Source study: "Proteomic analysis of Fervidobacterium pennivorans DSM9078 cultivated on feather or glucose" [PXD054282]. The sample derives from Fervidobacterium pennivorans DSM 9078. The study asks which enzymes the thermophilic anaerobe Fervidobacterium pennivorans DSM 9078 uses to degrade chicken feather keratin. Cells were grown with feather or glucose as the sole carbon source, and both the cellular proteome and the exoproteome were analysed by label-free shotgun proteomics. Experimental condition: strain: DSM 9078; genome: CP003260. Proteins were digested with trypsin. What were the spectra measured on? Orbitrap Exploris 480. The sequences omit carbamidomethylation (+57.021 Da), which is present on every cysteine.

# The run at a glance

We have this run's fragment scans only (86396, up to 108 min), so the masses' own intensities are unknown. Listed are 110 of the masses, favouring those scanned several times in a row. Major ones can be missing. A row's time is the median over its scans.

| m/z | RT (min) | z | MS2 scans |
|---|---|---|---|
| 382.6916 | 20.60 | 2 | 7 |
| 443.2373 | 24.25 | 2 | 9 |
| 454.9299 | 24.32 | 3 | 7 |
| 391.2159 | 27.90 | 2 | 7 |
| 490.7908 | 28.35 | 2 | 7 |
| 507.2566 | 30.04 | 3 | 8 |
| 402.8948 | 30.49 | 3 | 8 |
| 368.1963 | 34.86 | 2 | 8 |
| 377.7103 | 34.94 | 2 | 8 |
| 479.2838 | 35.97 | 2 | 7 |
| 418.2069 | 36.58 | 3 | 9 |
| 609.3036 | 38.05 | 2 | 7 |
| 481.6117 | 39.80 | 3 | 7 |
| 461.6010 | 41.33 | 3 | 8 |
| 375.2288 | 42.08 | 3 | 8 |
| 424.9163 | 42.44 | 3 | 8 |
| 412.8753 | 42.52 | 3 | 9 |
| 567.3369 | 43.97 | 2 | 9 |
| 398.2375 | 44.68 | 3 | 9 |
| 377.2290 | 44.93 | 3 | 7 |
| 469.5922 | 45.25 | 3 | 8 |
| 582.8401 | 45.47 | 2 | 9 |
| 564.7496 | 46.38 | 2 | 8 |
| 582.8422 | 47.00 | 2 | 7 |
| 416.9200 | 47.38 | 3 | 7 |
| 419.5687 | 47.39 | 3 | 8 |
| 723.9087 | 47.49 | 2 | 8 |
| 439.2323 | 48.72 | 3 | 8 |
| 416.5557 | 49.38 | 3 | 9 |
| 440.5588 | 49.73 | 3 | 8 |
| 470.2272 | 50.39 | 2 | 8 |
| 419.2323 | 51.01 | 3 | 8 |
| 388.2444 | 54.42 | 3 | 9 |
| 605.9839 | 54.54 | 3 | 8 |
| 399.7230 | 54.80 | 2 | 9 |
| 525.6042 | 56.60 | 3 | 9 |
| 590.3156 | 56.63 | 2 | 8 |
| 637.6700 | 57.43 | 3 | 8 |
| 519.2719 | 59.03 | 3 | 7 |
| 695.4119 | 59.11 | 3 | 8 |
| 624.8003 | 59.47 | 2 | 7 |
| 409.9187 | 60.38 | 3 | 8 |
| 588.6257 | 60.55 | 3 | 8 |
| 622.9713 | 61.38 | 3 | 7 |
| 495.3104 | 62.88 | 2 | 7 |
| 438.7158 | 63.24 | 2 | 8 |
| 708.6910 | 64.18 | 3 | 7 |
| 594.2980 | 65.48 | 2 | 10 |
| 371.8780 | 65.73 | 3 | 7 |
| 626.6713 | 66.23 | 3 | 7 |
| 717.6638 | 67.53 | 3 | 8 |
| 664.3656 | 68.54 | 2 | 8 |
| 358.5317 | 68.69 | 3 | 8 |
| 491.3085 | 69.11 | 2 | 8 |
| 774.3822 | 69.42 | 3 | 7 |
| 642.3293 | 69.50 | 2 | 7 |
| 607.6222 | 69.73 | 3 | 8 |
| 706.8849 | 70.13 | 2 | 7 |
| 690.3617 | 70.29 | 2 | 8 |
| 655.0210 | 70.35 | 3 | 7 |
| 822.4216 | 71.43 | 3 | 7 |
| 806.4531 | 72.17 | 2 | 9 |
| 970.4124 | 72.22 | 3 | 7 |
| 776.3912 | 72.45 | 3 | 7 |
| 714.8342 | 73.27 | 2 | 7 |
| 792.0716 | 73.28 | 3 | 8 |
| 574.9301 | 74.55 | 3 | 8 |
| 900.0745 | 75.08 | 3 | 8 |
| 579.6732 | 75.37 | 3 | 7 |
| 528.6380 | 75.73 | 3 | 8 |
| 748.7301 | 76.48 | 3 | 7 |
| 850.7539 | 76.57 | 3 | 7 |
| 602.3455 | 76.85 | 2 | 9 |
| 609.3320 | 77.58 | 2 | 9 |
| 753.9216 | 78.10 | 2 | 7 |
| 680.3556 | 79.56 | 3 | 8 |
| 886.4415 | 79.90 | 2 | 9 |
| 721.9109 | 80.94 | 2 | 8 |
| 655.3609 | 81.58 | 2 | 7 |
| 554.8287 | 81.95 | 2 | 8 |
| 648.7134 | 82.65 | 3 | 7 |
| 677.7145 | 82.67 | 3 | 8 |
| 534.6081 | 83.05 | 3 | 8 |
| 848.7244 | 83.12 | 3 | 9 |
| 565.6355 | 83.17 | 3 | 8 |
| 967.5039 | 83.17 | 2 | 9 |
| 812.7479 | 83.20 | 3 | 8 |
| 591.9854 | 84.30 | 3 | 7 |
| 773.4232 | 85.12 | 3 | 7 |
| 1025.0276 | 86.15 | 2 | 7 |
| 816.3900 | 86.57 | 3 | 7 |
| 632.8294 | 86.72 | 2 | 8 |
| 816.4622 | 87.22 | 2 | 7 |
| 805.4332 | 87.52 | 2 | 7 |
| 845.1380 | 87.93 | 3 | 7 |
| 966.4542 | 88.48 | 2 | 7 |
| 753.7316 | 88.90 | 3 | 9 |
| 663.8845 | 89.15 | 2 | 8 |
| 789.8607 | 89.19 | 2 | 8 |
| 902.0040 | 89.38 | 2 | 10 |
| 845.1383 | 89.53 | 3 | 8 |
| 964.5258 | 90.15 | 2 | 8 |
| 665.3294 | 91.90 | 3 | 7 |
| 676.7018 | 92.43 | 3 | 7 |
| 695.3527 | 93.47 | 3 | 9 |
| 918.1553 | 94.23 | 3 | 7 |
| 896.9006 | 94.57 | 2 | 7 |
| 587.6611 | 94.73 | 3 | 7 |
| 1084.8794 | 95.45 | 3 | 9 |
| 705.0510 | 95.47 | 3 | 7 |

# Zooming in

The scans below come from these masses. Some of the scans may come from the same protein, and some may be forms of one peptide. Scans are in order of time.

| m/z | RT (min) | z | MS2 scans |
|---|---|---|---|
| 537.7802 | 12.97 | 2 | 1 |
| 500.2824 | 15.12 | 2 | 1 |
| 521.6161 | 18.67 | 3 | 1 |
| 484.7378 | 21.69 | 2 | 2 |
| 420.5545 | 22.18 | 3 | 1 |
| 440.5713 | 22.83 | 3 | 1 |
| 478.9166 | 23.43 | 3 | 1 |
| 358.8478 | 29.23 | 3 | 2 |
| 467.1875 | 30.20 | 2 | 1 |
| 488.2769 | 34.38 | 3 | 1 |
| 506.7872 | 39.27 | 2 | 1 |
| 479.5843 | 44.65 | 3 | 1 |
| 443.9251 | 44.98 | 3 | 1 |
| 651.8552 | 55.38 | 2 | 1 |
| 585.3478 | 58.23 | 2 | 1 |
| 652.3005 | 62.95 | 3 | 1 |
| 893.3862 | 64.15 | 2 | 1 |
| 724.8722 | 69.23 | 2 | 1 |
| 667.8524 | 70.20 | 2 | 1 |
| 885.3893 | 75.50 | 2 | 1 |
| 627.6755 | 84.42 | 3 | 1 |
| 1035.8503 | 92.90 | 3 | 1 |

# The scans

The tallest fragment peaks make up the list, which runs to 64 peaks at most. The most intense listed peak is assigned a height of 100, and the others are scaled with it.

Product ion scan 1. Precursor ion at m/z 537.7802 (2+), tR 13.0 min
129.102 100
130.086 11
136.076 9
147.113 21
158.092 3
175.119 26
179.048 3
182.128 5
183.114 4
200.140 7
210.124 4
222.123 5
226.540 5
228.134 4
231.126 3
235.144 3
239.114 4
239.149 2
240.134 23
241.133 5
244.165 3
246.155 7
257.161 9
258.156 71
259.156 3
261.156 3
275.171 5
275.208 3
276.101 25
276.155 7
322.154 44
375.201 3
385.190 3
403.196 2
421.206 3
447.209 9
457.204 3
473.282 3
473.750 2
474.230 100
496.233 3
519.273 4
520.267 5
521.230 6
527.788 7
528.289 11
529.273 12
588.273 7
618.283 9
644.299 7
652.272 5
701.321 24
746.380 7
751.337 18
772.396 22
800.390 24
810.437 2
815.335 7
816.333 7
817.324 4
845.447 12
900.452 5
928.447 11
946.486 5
Suggested sequence: RDVSGEGVQK [moderate, 75%]
Protein: ATP-dependent Clp protease ATP-binding subunit ClpX (clpX, H9UCB7), if the peptide is right
Marked peaks: {"y1-H2O": 129.102, "y1-NH3": 130.086, "y1": 147.113, "y2-H2O": 257.161, "y2": 275.171, "precursor-NH3++": 529.273, "b6": 644.299, "b7": 701.321, "a8": 772.396, "b8": 800.390, "a9": 900.452, "b9": 928.447}

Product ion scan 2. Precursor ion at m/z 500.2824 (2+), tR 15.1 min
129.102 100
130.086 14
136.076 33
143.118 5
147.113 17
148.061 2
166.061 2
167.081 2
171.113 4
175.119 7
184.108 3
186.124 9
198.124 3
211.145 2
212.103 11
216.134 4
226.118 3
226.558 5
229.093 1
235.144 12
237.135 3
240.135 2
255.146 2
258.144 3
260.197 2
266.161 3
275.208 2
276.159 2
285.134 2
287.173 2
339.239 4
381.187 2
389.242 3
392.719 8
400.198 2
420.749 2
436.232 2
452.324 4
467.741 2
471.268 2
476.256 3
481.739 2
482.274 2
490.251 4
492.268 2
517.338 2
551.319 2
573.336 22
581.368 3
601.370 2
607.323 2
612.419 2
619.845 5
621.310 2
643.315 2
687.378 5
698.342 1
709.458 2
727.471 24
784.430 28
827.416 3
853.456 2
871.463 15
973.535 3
Suggested sequence: KSPNPSITR [high, 85%]
Protein: ATP-dependent Clp protease ATP-binding subunit ClpX (clpX, H9UCB7)
Marked peaks: {"y1": 175.119, "b2-H2O": 198.124, "b2": 216.134, "y5++": 287.173, "y7++": 392.719, "y8++": 436.232, "y5": 573.336, "y6": 687.378, "y7": 784.430, "y8-H2O": 853.456, "y8": 871.463}

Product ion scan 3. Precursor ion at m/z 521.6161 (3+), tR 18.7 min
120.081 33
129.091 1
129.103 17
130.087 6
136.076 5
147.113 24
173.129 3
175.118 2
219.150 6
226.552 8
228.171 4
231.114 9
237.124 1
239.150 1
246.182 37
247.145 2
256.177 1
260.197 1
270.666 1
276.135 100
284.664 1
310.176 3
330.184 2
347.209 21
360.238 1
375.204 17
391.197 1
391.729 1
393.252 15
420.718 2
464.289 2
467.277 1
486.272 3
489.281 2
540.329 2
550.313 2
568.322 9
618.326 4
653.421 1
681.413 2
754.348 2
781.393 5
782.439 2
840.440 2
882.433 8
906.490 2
Suggested sequence: VRPNTITYEEGRK [very high, 99%]
Protein: tRNA (guanine-N(1)-)-methyltransferase C-terminal domain-containing protein (Ferpe_0926, H9UBZ4)
Marked peaks: {"b2-NH3++": 120.081, "y1-H2O": 129.103, "y1-NH3": 130.087, "immonium Y": 136.076, "y1": 147.113, "b2-NH3": 239.150, "b2": 256.177, "b5++": 284.664, "y3": 360.238, "y6++": 391.197, "b7++": 391.729, "b4": 467.277, "y4": 489.281, "a5": 540.329, "b5-H2O": 550.313, "b5": 568.322, "y5": 618.326, "b6": 681.413, "y6": 781.393, "b7": 782.439, "y7": 882.433}

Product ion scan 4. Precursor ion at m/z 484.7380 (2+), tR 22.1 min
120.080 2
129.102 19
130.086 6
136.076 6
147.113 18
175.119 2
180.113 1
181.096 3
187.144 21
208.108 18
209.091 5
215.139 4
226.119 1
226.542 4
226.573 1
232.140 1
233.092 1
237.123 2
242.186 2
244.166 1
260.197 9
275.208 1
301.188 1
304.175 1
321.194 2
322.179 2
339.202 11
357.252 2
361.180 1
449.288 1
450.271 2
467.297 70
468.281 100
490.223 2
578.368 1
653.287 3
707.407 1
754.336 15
Suggested sequence: TITYEEGR [high, 95%]
Protein: tRNA (guanine-N(1)-)-methyltransferase C-terminal domain-containing protein (Ferpe_0926, H9UBZ4)
Marked peaks: {"immonium Y": 136.076, "y1": 175.119, "a2": 187.144, "b2": 215.139, "y2": 232.140, "y3": 361.180, "y4": 490.223, "y5": 653.287, "y6": 754.336}

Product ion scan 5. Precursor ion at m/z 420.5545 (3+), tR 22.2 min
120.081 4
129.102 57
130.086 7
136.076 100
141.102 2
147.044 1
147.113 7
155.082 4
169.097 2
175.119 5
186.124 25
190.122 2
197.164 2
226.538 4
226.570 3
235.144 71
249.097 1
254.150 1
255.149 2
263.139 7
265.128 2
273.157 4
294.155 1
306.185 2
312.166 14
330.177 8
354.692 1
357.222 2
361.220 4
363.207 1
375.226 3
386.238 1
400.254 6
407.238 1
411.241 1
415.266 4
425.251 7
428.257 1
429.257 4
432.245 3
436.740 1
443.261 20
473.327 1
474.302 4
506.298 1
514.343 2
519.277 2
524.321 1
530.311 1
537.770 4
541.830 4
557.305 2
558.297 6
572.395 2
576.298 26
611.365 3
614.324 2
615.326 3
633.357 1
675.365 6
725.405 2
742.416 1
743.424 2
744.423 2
Suggested sequence: GKSDFNHLSVR [high, 90%]
Protein: tRNA (guanine-N(1)-)-methyltransferase C-terminal domain-containing protein (Ferpe_0926, H9UBZ4)
Marked peaks: {"immonium F": 120.081, "b2-NH3": 169.097, "y1": 175.119, "b2": 186.124, "b3-H2O": 255.149, "b3": 273.157, "y5++": 306.185, "y6-NH3++": 354.692, "y3": 361.220, "y6++": 363.207, "y7++": 436.740, "y4": 474.302, "y9++": 537.770, "y5": 611.365, "y6": 725.405}

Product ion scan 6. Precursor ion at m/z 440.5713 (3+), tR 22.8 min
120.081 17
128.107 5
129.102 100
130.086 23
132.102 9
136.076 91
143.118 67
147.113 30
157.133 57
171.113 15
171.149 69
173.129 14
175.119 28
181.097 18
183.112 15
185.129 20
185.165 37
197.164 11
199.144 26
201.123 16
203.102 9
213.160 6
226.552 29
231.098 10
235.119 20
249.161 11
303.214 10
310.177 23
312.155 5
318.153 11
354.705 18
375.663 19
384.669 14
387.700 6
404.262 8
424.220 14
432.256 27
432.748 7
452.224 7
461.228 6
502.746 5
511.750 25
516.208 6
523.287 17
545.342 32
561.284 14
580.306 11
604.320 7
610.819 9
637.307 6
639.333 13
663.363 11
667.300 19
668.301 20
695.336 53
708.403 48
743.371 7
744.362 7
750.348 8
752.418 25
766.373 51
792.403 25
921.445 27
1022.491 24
Suggested sequence: VVVTEECVTKR [very high, 99%]
Protein: ATP-dependent Clp protease ATP-binding subunit ClpX (clpX, H9UCB7)
Marked peaks: {"a2": 171.149, "y1": 175.119, "b2": 199.144, "y2": 303.214, "y6-H2O++": 387.700, "y3": 404.262, "y7-H2O++": 452.224, "y7++": 461.228, "y8-H2O++": 502.746, "y8++": 511.750, "y9++": 561.284, "y10++": 610.819, "b6-H2O": 639.333, "y5": 663.363, "y6": 792.403, "y7": 921.445, "y8": 1022.491}

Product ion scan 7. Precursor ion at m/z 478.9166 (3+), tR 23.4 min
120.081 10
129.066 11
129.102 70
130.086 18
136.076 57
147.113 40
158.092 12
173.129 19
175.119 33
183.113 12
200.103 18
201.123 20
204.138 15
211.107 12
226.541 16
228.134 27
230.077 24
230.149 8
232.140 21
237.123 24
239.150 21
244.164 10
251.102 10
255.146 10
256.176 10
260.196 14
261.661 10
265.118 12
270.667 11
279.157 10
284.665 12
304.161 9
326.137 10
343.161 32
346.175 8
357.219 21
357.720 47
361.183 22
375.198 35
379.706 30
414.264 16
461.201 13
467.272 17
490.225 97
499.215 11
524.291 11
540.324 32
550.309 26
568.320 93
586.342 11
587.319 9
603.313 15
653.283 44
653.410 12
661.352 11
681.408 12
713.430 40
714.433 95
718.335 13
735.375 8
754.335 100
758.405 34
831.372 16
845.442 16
Compared with scan 3, this peptide measures about 128.10 Da lighter. The peaks in common include scan 3's b2, b4, b5, b5++ and b6. Shifted by that mass: scan 3's y3 to 232.140 (y2 here), y4 to 361.183 (y3 here), y5 to 490.225 (y4 here), y6 to 653.283 (y5 here), y7 to 754.335 (y6 here).
Suggested sequence: VRPNTITYEEGR [very high, 99%]
Protein: tRNA (guanine-N(1)-)-methyltransferase C-terminal domain-containing protein (Ferpe_0926, H9UBZ4)
Marked peaks: {"b2-NH3++": 120.081, "immonium Y": 136.076, "y1-NH3": 158.092, "y1": 175.119, "y2": 232.140, "b2-NH3": 239.150, "b2": 256.176, "b5++": 284.665, "y3": 361.183, "b4": 467.272, "y4": 490.225, "a5": 540.324, "b5-H2O": 550.309, "b5": 568.320, "y5": 653.283, "a6": 653.410, "b6": 681.408, "y6": 754.335}

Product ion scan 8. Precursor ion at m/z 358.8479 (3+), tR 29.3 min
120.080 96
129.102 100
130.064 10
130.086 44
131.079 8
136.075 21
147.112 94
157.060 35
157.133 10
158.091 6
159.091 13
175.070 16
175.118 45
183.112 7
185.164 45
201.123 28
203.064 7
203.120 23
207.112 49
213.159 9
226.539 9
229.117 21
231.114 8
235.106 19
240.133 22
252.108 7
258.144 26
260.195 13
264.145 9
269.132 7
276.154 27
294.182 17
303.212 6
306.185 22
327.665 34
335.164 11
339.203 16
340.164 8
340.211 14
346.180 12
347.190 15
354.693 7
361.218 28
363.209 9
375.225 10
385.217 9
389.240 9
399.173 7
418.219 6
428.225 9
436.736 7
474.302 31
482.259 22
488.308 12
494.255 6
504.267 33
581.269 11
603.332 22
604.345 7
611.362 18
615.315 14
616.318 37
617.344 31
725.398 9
Against scan 5, this peptide measures about 185.12 Da lighter. The peaks in common include scan 5's y1, y3, y4, y5, y5++, y6, y6++ and y7++.
Suggested sequence: SDFNHLSVR [very high, 99%]
Protein: tRNA (guanine-N(1)-)-methyltransferase C-terminal domain-containing protein (Ferpe_0926, H9UBZ4)
Marked peaks: {"immonium F": 120.080, "y1-NH3": 158.091, "a2": 175.070, "y1": 175.118, "b2": 203.064, "y5++": 306.185, "y6-NH3++": 354.693, "y3": 361.218, "y6++": 363.209, "y7-NH3++": 428.225, "y7++": 436.736, "y4": 474.302, "y8++": 494.255, "y5": 611.362, "y6": 725.398}

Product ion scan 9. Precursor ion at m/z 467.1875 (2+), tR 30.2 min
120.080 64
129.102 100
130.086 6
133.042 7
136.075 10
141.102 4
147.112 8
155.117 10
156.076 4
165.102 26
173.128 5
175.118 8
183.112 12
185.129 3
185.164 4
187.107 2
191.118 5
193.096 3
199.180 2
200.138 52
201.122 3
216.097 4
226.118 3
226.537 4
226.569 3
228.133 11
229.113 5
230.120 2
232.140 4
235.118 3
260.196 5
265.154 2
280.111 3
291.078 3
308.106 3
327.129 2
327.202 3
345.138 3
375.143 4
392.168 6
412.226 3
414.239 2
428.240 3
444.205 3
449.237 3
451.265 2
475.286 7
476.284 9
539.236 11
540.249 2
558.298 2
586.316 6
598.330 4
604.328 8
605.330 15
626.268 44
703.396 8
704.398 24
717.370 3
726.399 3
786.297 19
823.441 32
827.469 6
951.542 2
Suggested sequence: FCSFCGR [very high, 99%]
Protein: ATP-dependent Clp protease ATP-binding subunit ClpX (clpX, H9UCB7)
Marked peaks: {"immonium F": 120.080, "immonium C(cam)": 133.042, "y1": 175.118, "y2": 232.140, "a2": 280.111, "b2": 308.106, "y3-NH3": 375.143, "y3": 392.168, "y4": 539.236, "y5": 626.268, "y6": 786.297}

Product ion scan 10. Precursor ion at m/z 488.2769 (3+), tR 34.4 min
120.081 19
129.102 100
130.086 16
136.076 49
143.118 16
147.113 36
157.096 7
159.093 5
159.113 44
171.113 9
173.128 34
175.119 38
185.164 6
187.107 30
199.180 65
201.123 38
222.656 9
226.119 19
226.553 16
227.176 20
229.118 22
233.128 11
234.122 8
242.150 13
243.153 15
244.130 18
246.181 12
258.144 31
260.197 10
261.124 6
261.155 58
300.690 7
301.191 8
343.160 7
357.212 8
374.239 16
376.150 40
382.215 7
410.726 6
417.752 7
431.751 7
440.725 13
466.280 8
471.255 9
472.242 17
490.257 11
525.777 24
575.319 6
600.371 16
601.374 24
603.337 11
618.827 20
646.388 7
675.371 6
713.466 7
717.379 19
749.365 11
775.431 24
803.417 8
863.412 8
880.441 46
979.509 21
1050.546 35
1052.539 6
Suggested sequence: ILSVAVYNHYKR [very high, 99%]
Protein: ATP-dependent Clp protease ATP-binding subunit ClpX (clpX, H9UCB7)
Marked peaks: {"immonium Y": 136.076, "y1": 175.119, "a2": 199.180, "b2": 227.176, "int. SVA": 258.144, "int. SVAV": 357.212, "y6++": 440.725, "y3": 466.280, "y7++": 490.257, "y8++": 525.777, "y4": 603.337, "y10++": 618.827, "y11++": 675.371, "y5": 717.379, "y6-NH3": 863.412, "y6": 880.441, "y7": 979.509, "y8": 1050.546}

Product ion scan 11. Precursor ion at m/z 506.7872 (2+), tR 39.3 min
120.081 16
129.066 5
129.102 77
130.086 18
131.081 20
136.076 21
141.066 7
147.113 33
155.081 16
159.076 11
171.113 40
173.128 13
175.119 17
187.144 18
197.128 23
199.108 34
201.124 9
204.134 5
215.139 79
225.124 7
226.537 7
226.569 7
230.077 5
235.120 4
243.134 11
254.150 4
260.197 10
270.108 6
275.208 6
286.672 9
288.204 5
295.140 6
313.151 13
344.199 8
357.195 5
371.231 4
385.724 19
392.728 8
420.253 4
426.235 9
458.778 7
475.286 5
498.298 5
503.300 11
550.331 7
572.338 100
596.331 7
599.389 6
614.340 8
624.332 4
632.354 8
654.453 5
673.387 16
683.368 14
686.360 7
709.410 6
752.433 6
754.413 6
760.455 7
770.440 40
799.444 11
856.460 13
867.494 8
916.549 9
Suggested sequence: ELPTPSQIK [very high, 99%]
Protein: ATP-dependent Clp protease ATP-binding subunit ClpX (clpX, H9UCB7)
Marked peaks: {"y1-H2O": 129.102, "y1-NH3": 130.086, "y1": 147.113, "a2": 215.139, "b2-H2O": 225.124, "b2": 243.134, "y2": 260.197, "y5++": 286.672, "int. PSQ-H2O": 295.140, "int. PSQ": 313.151, "y3-NH3": 371.231, "y7++": 385.724, "int. PSQI": 426.235, "y4": 475.286, "y5": 572.338, "int. PTPSQI": 624.332, "y6": 673.387, "y7-H2O": 752.433, "y7": 770.440}

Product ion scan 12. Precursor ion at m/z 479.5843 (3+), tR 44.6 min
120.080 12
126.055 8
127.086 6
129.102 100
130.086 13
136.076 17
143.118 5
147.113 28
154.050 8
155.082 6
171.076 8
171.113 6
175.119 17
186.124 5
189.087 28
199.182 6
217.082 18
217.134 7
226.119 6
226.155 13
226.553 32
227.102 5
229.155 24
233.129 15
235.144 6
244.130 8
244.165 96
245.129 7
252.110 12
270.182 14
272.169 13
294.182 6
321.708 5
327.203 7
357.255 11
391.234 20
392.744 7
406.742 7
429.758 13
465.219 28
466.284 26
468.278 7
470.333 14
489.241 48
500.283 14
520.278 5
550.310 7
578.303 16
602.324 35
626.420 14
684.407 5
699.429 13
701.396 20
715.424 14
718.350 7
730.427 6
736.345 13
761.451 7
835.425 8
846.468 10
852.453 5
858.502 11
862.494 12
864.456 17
Suggested sequence: SELDKYVIGQER [very high, 99%]
Protein: ATP-dependent Clp protease ATP-binding subunit ClpX (clpX, H9UCB7)
Marked peaks: {"immonium Y": 136.076, "y1": 175.119, "a2": 189.087, "b2": 217.082, "int. VIG": 270.182, "int. KYV": 391.234, "y4": 489.241, "int. LDKY": 520.278, "y5": 602.324, "y6": 701.396, "b6": 736.345, "b7": 835.425, "y7": 864.456}

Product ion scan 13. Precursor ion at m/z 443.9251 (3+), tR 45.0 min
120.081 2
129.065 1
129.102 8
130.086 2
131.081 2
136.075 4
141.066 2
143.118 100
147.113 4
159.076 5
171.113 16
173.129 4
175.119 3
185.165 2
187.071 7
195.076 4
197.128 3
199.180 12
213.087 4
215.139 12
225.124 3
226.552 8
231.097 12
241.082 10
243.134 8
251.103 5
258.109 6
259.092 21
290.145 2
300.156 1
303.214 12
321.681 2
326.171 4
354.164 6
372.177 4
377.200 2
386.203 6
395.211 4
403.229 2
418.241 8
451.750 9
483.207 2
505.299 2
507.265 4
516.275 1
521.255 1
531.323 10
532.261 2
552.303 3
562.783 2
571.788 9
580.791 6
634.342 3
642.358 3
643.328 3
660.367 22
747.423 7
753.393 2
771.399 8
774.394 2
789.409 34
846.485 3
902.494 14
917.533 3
Suggested sequence: LIGEAVLEKTEK [high, 90%]
Protein: tRNA (guanine-N(1)-)-methyltransferase C-terminal domain-containing protein (Ferpe_0926, H9UBZ4)
Marked peaks: {"y1-H2O": 129.102, "y1-NH3": 130.086, "y1": 147.113, "a2": 199.180, "y3": 377.200, "y4": 505.299, "y10++": 552.303, "y5": 634.342, "y6": 747.423, "y7": 846.485, "y8": 917.533}

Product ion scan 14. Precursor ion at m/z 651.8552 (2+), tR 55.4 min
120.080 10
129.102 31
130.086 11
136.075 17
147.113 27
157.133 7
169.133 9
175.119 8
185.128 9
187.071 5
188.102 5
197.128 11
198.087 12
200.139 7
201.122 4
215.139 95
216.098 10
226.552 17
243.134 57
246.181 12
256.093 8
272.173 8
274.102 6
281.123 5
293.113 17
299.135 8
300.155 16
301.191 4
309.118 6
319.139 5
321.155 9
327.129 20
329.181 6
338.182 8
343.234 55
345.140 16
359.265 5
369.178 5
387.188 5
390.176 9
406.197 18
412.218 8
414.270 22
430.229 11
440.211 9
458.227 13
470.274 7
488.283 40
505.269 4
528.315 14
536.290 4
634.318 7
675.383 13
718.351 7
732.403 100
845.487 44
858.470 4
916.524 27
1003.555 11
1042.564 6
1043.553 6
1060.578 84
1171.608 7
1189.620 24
Suggested sequence: IEGSAIGFNAPVK [very high, 99%]
Protein: ATP-dependent Clp protease ATP-binding subunit ClpX (clpX, H9UCB7)
Marked peaks: {"immonium F": 120.080, "y1-H2O": 129.102, "y1-NH3": 130.086, "y1": 147.113, "int. AI-CO": 157.133, "int. PV-CO": 169.133, "int. AI": 185.128, "int. EG": 187.071, "int. PV": 197.128, "int. GSA-H2O": 198.087, "a2": 215.139, "int. GSA": 216.098, "b2": 243.134, "y2": 246.181, "int. EGS-H2O": 256.093, "int. EGS": 274.102, "b3": 300.155, "int. GFN": 319.139, "int. GSAI": 329.181, "y3": 343.234, "int. EGSA": 345.140, "b4-H2O": 369.178, "b4": 387.188, "int. GFNA": 390.176, "y4": 414.270, "a5": 430.229, "b5-H2O": 440.211, "b5": 458.227, "y5": 528.315, "y6": 675.383, "y7": 732.403, "y8": 845.487, "y9": 916.524, "y10": 1003.555, "y11-H2O": 1042.564, "y11-NH3": 1043.553, "y11": 1060.578, "y12-H2O": 1171.608, "y12": 1189.620}

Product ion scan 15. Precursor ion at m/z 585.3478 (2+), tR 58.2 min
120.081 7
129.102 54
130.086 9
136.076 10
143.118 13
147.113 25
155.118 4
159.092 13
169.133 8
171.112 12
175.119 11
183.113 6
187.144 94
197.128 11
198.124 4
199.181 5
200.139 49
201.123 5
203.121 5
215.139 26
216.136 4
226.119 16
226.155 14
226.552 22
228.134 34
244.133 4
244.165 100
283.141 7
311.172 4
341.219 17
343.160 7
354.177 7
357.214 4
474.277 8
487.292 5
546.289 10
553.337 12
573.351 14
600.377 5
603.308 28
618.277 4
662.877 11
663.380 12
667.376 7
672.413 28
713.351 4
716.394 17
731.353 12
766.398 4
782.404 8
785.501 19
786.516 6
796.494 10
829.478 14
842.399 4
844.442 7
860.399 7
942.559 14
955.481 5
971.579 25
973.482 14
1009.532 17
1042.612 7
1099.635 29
Suggested sequence: NIILIGPTGSGK [very high, 99%]
Protein: ATP-dependent Clp protease ATP-binding subunit ClpX (clpX, H9UCB7)
Marked peaks: {"y1-H2O": 129.102, "y1-NH3": 130.086, "y1": 147.113, "a2": 200.139, "b2": 228.134, "b3": 341.219, "int. PTGS": 343.160, "y6": 546.289, "y7": 603.308, "y8": 716.394, "y9": 829.478, "y10": 942.559}

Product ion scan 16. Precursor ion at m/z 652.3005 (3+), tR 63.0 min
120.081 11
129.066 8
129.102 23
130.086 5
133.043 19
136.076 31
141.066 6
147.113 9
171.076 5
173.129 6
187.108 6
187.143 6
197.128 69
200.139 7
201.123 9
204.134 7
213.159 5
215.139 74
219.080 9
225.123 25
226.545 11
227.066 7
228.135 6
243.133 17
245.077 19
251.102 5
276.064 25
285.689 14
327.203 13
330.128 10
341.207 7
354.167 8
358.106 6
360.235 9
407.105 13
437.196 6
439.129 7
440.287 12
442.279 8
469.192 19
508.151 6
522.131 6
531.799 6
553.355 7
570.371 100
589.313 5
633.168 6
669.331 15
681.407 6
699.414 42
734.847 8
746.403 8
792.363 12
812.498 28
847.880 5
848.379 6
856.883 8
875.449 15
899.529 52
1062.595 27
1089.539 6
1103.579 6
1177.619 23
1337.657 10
Suggested sequence: ELEDMCDYSLEPIRGK [very high, 99%]
Protein: tRNA (guanine-N(1)-)-methyltransferase C-terminal domain-containing protein (Ferpe_0926, H9UBZ4)
Marked peaks: {"y1-H2O": 129.102, "y1-NH3": 130.086, "immonium C(cam)": 133.043, "immonium Y": 136.076, "y1": 147.113, "int. SL-CO": 173.129, "y2-NH3": 187.108, "int. SL": 201.123, "y2": 204.134, "a2": 215.139, "b2-H2O": 225.123, "int. ED-H2O": 227.066, "b2": 243.133, "int. ED": 245.077, "int. YS": 251.102, "int. CD": 276.064, "y5++": 285.689, "y6-H2O++": 341.207, "b3-H2O": 354.167, "y3": 360.235, "int. DMC": 407.105, "int. CDY": 439.129, "b4-H2O": 469.192, "int. DMCD": 522.131, "y9++": 531.799, "y5": 570.371, "y10++": 589.313, "y11++": 669.331, "y6-H2O": 681.407, "y6": 699.414, "y12++": 734.847, "y13++": 792.363, "y7": 812.498, "y14-H2O++": 847.880, "y14-H2O++ isotope": 848.379, "y14++": 856.883, "y8": 899.529, "y9": 1062.595, "y10": 1177.619, "y11": 1337.657}

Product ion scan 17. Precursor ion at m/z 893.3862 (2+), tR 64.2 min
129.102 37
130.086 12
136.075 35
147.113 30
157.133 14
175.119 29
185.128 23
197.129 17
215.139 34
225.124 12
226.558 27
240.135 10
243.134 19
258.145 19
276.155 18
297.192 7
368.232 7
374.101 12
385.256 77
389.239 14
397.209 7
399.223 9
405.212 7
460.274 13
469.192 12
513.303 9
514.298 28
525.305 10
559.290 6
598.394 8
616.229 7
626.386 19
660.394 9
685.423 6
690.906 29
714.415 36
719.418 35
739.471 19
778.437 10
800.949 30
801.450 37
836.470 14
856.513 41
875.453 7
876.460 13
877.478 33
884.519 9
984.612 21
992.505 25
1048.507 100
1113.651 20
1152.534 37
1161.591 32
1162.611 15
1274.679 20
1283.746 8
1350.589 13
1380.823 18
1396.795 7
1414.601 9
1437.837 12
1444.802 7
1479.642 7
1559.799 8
Suggested sequence: ELEDM[Oxidation]CDYSLEPIR [very high, 99%]
Protein: tRNA (guanine-N(1)-)-methyltransferase C-terminal domain-containing protein (Ferpe_0926, H9UBZ4)
Marked peaks: {"immonium Y": 136.075, "y1": 175.119, "a2": 215.139, "b2-H2O": 225.124, "b2": 243.134, "y3-NH3": 368.232, "y3": 385.256, "b4-H2O": 469.192, "y4": 514.298, "b5-H2O": 616.229, "y6": 714.415, "y7": 877.478, "y8": 992.505, "y9": 1152.534, "y11": 1414.601, "y12-CH4SO": 1479.642}

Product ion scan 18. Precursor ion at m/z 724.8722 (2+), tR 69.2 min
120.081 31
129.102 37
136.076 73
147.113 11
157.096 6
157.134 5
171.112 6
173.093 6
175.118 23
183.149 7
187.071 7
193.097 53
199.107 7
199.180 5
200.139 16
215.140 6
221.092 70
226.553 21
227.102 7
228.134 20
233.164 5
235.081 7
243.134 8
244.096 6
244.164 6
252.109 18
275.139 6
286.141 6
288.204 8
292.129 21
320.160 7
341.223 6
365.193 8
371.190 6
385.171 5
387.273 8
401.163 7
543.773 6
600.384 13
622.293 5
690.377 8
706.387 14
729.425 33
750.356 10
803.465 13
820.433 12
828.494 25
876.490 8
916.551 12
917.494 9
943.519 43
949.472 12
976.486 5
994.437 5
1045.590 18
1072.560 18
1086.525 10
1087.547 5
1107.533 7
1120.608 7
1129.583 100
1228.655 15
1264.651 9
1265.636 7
Suggested sequence: GYVGEDVENVVLR [very high, 99%]
Protein: ATP-dependent Clp protease ATP-binding subunit ClpX (clpX, H9UCB7)
Marked peaks: {"int. VG-CO": 129.102, "immonium Y": 136.076, "int. VG": 157.096, "y1": 175.118, "int. GE": 187.071, "a2": 193.097, "b2": 221.092, "int. VGE": 286.141, "y2": 288.204, "b3": 320.160, "y3": 387.273, "int. VGED": 401.163, "y5": 600.384, "y6": 729.425, "y7": 828.494, "y8": 943.519, "y9": 1072.560, "y10": 1129.583, "y11": 1228.655}

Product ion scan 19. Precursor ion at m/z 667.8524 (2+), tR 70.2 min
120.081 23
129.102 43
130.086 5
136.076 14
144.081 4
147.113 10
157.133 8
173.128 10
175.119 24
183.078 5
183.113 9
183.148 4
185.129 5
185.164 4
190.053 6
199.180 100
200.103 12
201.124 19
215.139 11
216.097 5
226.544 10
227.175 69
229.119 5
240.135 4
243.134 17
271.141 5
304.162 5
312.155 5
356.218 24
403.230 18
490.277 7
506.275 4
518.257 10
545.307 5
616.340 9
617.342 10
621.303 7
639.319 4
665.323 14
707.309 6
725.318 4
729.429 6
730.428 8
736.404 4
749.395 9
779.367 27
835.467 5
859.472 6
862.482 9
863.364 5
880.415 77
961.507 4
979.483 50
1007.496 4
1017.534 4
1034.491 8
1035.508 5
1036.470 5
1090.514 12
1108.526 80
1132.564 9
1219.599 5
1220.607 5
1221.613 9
Suggested sequence: LLEVTNFDVER [very high, 99%]
Protein: ATP-dependent Clp protease ATP-binding subunit ClpX (clpX, H9UCB7)
Marked peaks: {"immonium F": 120.081, "int. VT-CO": 173.128, "y1": 175.119, "int. VT-H2O": 183.113, "a2": 199.180, "int. VT": 201.124, "int. LE-CO": 215.139, "int. TN": 216.097, "b2": 227.175, "int. EV": 229.119, "int. LE": 243.134, "y2": 304.162, "b3": 356.218, "y3": 403.230, "y4": 518.257, "y5": 665.323, "y6": 779.367, "y7": 880.415, "y8": 979.483, "y9-H2O": 1090.514, "y9": 1108.526, "y10": 1221.613}

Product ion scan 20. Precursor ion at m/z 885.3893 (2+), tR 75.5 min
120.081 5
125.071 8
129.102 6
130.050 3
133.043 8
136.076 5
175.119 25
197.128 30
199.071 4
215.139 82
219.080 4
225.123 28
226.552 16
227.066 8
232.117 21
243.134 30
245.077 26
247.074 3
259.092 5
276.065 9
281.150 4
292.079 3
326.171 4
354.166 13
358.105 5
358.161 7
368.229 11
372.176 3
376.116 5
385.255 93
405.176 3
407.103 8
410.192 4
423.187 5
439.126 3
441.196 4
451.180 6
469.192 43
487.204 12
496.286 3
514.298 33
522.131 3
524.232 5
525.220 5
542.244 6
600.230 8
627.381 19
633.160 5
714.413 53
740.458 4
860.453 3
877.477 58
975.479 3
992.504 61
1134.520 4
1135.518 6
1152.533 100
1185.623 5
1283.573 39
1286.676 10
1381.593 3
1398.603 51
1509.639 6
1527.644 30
Against scan 17, the neutral mass is about 15.99 Da lighter. Recurring here: scan 17's b2, y1, y3, y4, y6, y7, y8 and y9. Shifted by that mass: that scan's y11 to 1398.603.
Suggested sequence: ELEDMCDYSLEPIR [very high, 99%]
Protein: tRNA (guanine-N(1)-)-methyltransferase C-terminal domain-containing protein (Ferpe_0926, H9UBZ4)
Marked peaks: {"immonium C(cam)": 133.043, "immonium Y": 136.076, "y1": 175.119, "a2": 215.139, "int. DM-CO": 219.080, "b2-H2O": 225.123, "int. ED-H2O": 227.066, "b2": 243.134, "int. ED": 245.077, "int. DM": 247.074, "int. CD": 276.065, "int. MC": 292.079, "b3-H2O": 354.166, "int. EDM-H2O": 358.105, "int. LED": 358.161, "y3-NH3": 368.229, "b3": 372.176, "int. EDM": 376.116, "y3": 385.255, "int. DMC": 407.103, "int. CDY": 439.126, "b4-H2O": 469.192, "b4": 487.204, "y4-H2O": 496.286, "y4": 514.298, "int. DMCD": 522.131, "b5-H2O": 600.230, "y5": 627.381, "y6": 714.413, "y7-NH3": 860.453, "y7": 877.477, "y8-NH3": 975.479, "y8": 992.504, "y9-H2O": 1134.520, "y9": 1152.533, "y10": 1283.573, "y11": 1398.603, "y12-H2O": 1509.639, "y12": 1527.644}

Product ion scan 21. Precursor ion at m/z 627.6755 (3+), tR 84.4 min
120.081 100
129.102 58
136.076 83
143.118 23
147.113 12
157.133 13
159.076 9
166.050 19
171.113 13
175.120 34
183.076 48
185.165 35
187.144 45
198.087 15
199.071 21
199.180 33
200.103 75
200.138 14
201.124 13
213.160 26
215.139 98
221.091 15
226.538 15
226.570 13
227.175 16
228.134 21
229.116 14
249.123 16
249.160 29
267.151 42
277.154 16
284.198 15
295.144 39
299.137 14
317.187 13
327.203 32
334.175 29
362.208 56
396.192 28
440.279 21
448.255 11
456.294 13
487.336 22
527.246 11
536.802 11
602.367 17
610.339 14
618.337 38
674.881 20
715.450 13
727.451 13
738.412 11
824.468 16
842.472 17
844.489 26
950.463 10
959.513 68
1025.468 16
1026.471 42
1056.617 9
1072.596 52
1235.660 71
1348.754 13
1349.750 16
Suggested sequence: AQYGIIYIDEIDKIAR [very high, 99%]
Protein: ATP-dependent Clp protease ATP-binding subunit ClpX (clpX, H9UCB7)
Marked peaks: {"immonium Y": 136.076, "y1": 175.120, "b2-NH3": 183.076, "b2": 200.103, "int. GII": 284.198, "int. YGI": 334.175, "y4": 487.336, "y9++": 536.802, "y5": 602.367, "y10++": 618.337, "y11++": 674.881, "y6": 715.450, "y7": 844.489, "y8": 959.513, "y9": 1072.596, "y10": 1235.660, "y11": 1348.754, "y11 isotope": 1349.750}

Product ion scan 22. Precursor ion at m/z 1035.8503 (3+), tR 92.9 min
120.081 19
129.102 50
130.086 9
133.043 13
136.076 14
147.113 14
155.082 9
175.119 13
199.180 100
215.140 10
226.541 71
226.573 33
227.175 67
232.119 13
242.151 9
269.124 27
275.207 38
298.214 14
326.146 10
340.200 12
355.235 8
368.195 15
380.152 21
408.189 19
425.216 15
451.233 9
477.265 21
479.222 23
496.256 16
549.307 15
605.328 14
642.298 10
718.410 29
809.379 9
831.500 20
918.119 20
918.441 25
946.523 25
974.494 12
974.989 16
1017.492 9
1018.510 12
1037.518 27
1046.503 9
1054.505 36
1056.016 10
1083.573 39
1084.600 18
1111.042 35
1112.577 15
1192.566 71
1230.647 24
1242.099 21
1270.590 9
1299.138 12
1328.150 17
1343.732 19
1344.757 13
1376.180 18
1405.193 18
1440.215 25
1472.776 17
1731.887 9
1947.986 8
Suggested sequence: LIAGPGNVYICSECVELFHDILQSDKK [very high, 99%]
Protein: ATP-dependent Clp protease ATP-binding subunit ClpX (clpX, H9UCB7)
Marked peaks: {"immonium F": 120.081, "y1-H2O": 129.102, "y1-NH3": 130.086, "immonium C(cam)": 133.043, "immonium Y": 136.076, "y1": 147.113, "int. GP": 155.082, "a2": 199.180, "b2": 227.175, "int. LQ": 242.151, "int. PGN": 269.124, "y2": 275.207, "b3": 298.214, "int. GPGN": 326.146, "b4": 355.235, "int. PGNV": 368.195, "y4": 477.265, "y5": 605.328, "y6": 718.410, "y7": 831.500, "y8": 946.523, "y16++": 974.494, "y16++ isotope": 974.989, "y17++": 1054.505, "y9": 1083.573, "y18++": 1111.042, "y19++": 1192.566, "y10": 1230.647, "y20++": 1242.099, "y21++": 1299.138, "y11": 1343.732, "y23++": 1376.180, "y25++": 1440.215, "y12": 1472.776, "y14": 1731.887, "y16": 1947.986}

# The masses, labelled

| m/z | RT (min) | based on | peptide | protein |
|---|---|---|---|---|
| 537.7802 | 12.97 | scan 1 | RDVSGEGVQK (uncertain) | clpX, if the peptide is right |
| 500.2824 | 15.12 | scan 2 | KSPNPSITR | clpX |
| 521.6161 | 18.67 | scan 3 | VRPNTITYEEGRK | tRNA (guanine-N(1)-)-methyltransferase C-terminal domain-containing protein (H9UBZ4) |
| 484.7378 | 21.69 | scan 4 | TITYEEGR | tRNA (guanine-N(1)-)-methyltransferase C-terminal domain-containing protein (H9UBZ4) |
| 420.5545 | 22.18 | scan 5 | GKSDFNHLSVR | tRNA (guanine-N(1)-)-methyltransferase C-terminal domain-containing protein (H9UBZ4) |
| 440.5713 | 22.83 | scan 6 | VVVTEECVTKR | clpX |
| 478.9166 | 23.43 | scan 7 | VRPNTITYEEGR | tRNA (guanine-N(1)-)-methyltransferase C-terminal domain-containing protein (H9UBZ4) |
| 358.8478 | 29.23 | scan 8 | SDFNHLSVR | tRNA (guanine-N(1)-)-methyltransferase C-terminal domain-containing protein (H9UBZ4) |
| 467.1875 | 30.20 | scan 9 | FCSFCGR | clpX |
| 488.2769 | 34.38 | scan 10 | ILSVAVYNHYKR | clpX |
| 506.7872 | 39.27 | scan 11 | ELPTPSQIK | clpX |
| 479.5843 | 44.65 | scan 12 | SELDKYVIGQER | clpX |
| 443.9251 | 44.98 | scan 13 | LIGEAVLEKTEK | tRNA (guanine-N(1)-)-methyltransferase C-terminal domain-containing protein (H9UBZ4) |
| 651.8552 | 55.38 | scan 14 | IEGSAIGFNAPVK | clpX |
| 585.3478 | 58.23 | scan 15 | NIILIGPTGSGK | clpX |
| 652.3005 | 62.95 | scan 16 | ELEDMCDYSLEPIRGK | tRNA (guanine-N(1)-)-methyltransferase C-terminal domain-containing protein (H9UBZ4) |
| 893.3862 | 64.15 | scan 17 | ELEDM[Oxidation]CDYSLEPIR | tRNA (guanine-N(1)-)-methyltransferase C-terminal domain-containing protein (H9UBZ4) |
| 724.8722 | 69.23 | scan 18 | GYVGEDVENVVLR | clpX |
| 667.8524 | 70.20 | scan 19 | LLEVTNFDVER | clpX |
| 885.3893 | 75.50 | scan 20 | ELEDMCDYSLEPIR | tRNA (guanine-N(1)-)-methyltransferase C-terminal domain-containing protein (H9UBZ4) |
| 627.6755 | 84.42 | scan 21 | AQYGIIYIDEIDKIAR | clpX |
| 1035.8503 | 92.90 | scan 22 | LIAGPGNVYICSECVELFHDILQSDKK | clpX |

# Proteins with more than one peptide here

- Scans 2, 6, 9, 10, 11, 12, 14, 15, 18, 19, 21 and 22: 12 peptides of ATP-dependent Clp protease ATP-binding subunit ClpX (clpX, H9UCB7). These scans cover residues 5-11, 19-45, 58-78, 82-93, 109-120, 147-195, 257-269 and 389-399 of its 410 residues. Scan 1 may belong here too.
- Scans 3, 4, 5, 7, 8, 13, 16, 17 and 20: 8 peptides of tRNA (guanine-N(1)-)-methyltransferase C-terminal domain-containing protein (Ferpe_0926, H9UBZ4). These scans cover residues 115-127, 149-173 and 183-194 of its 194 residues.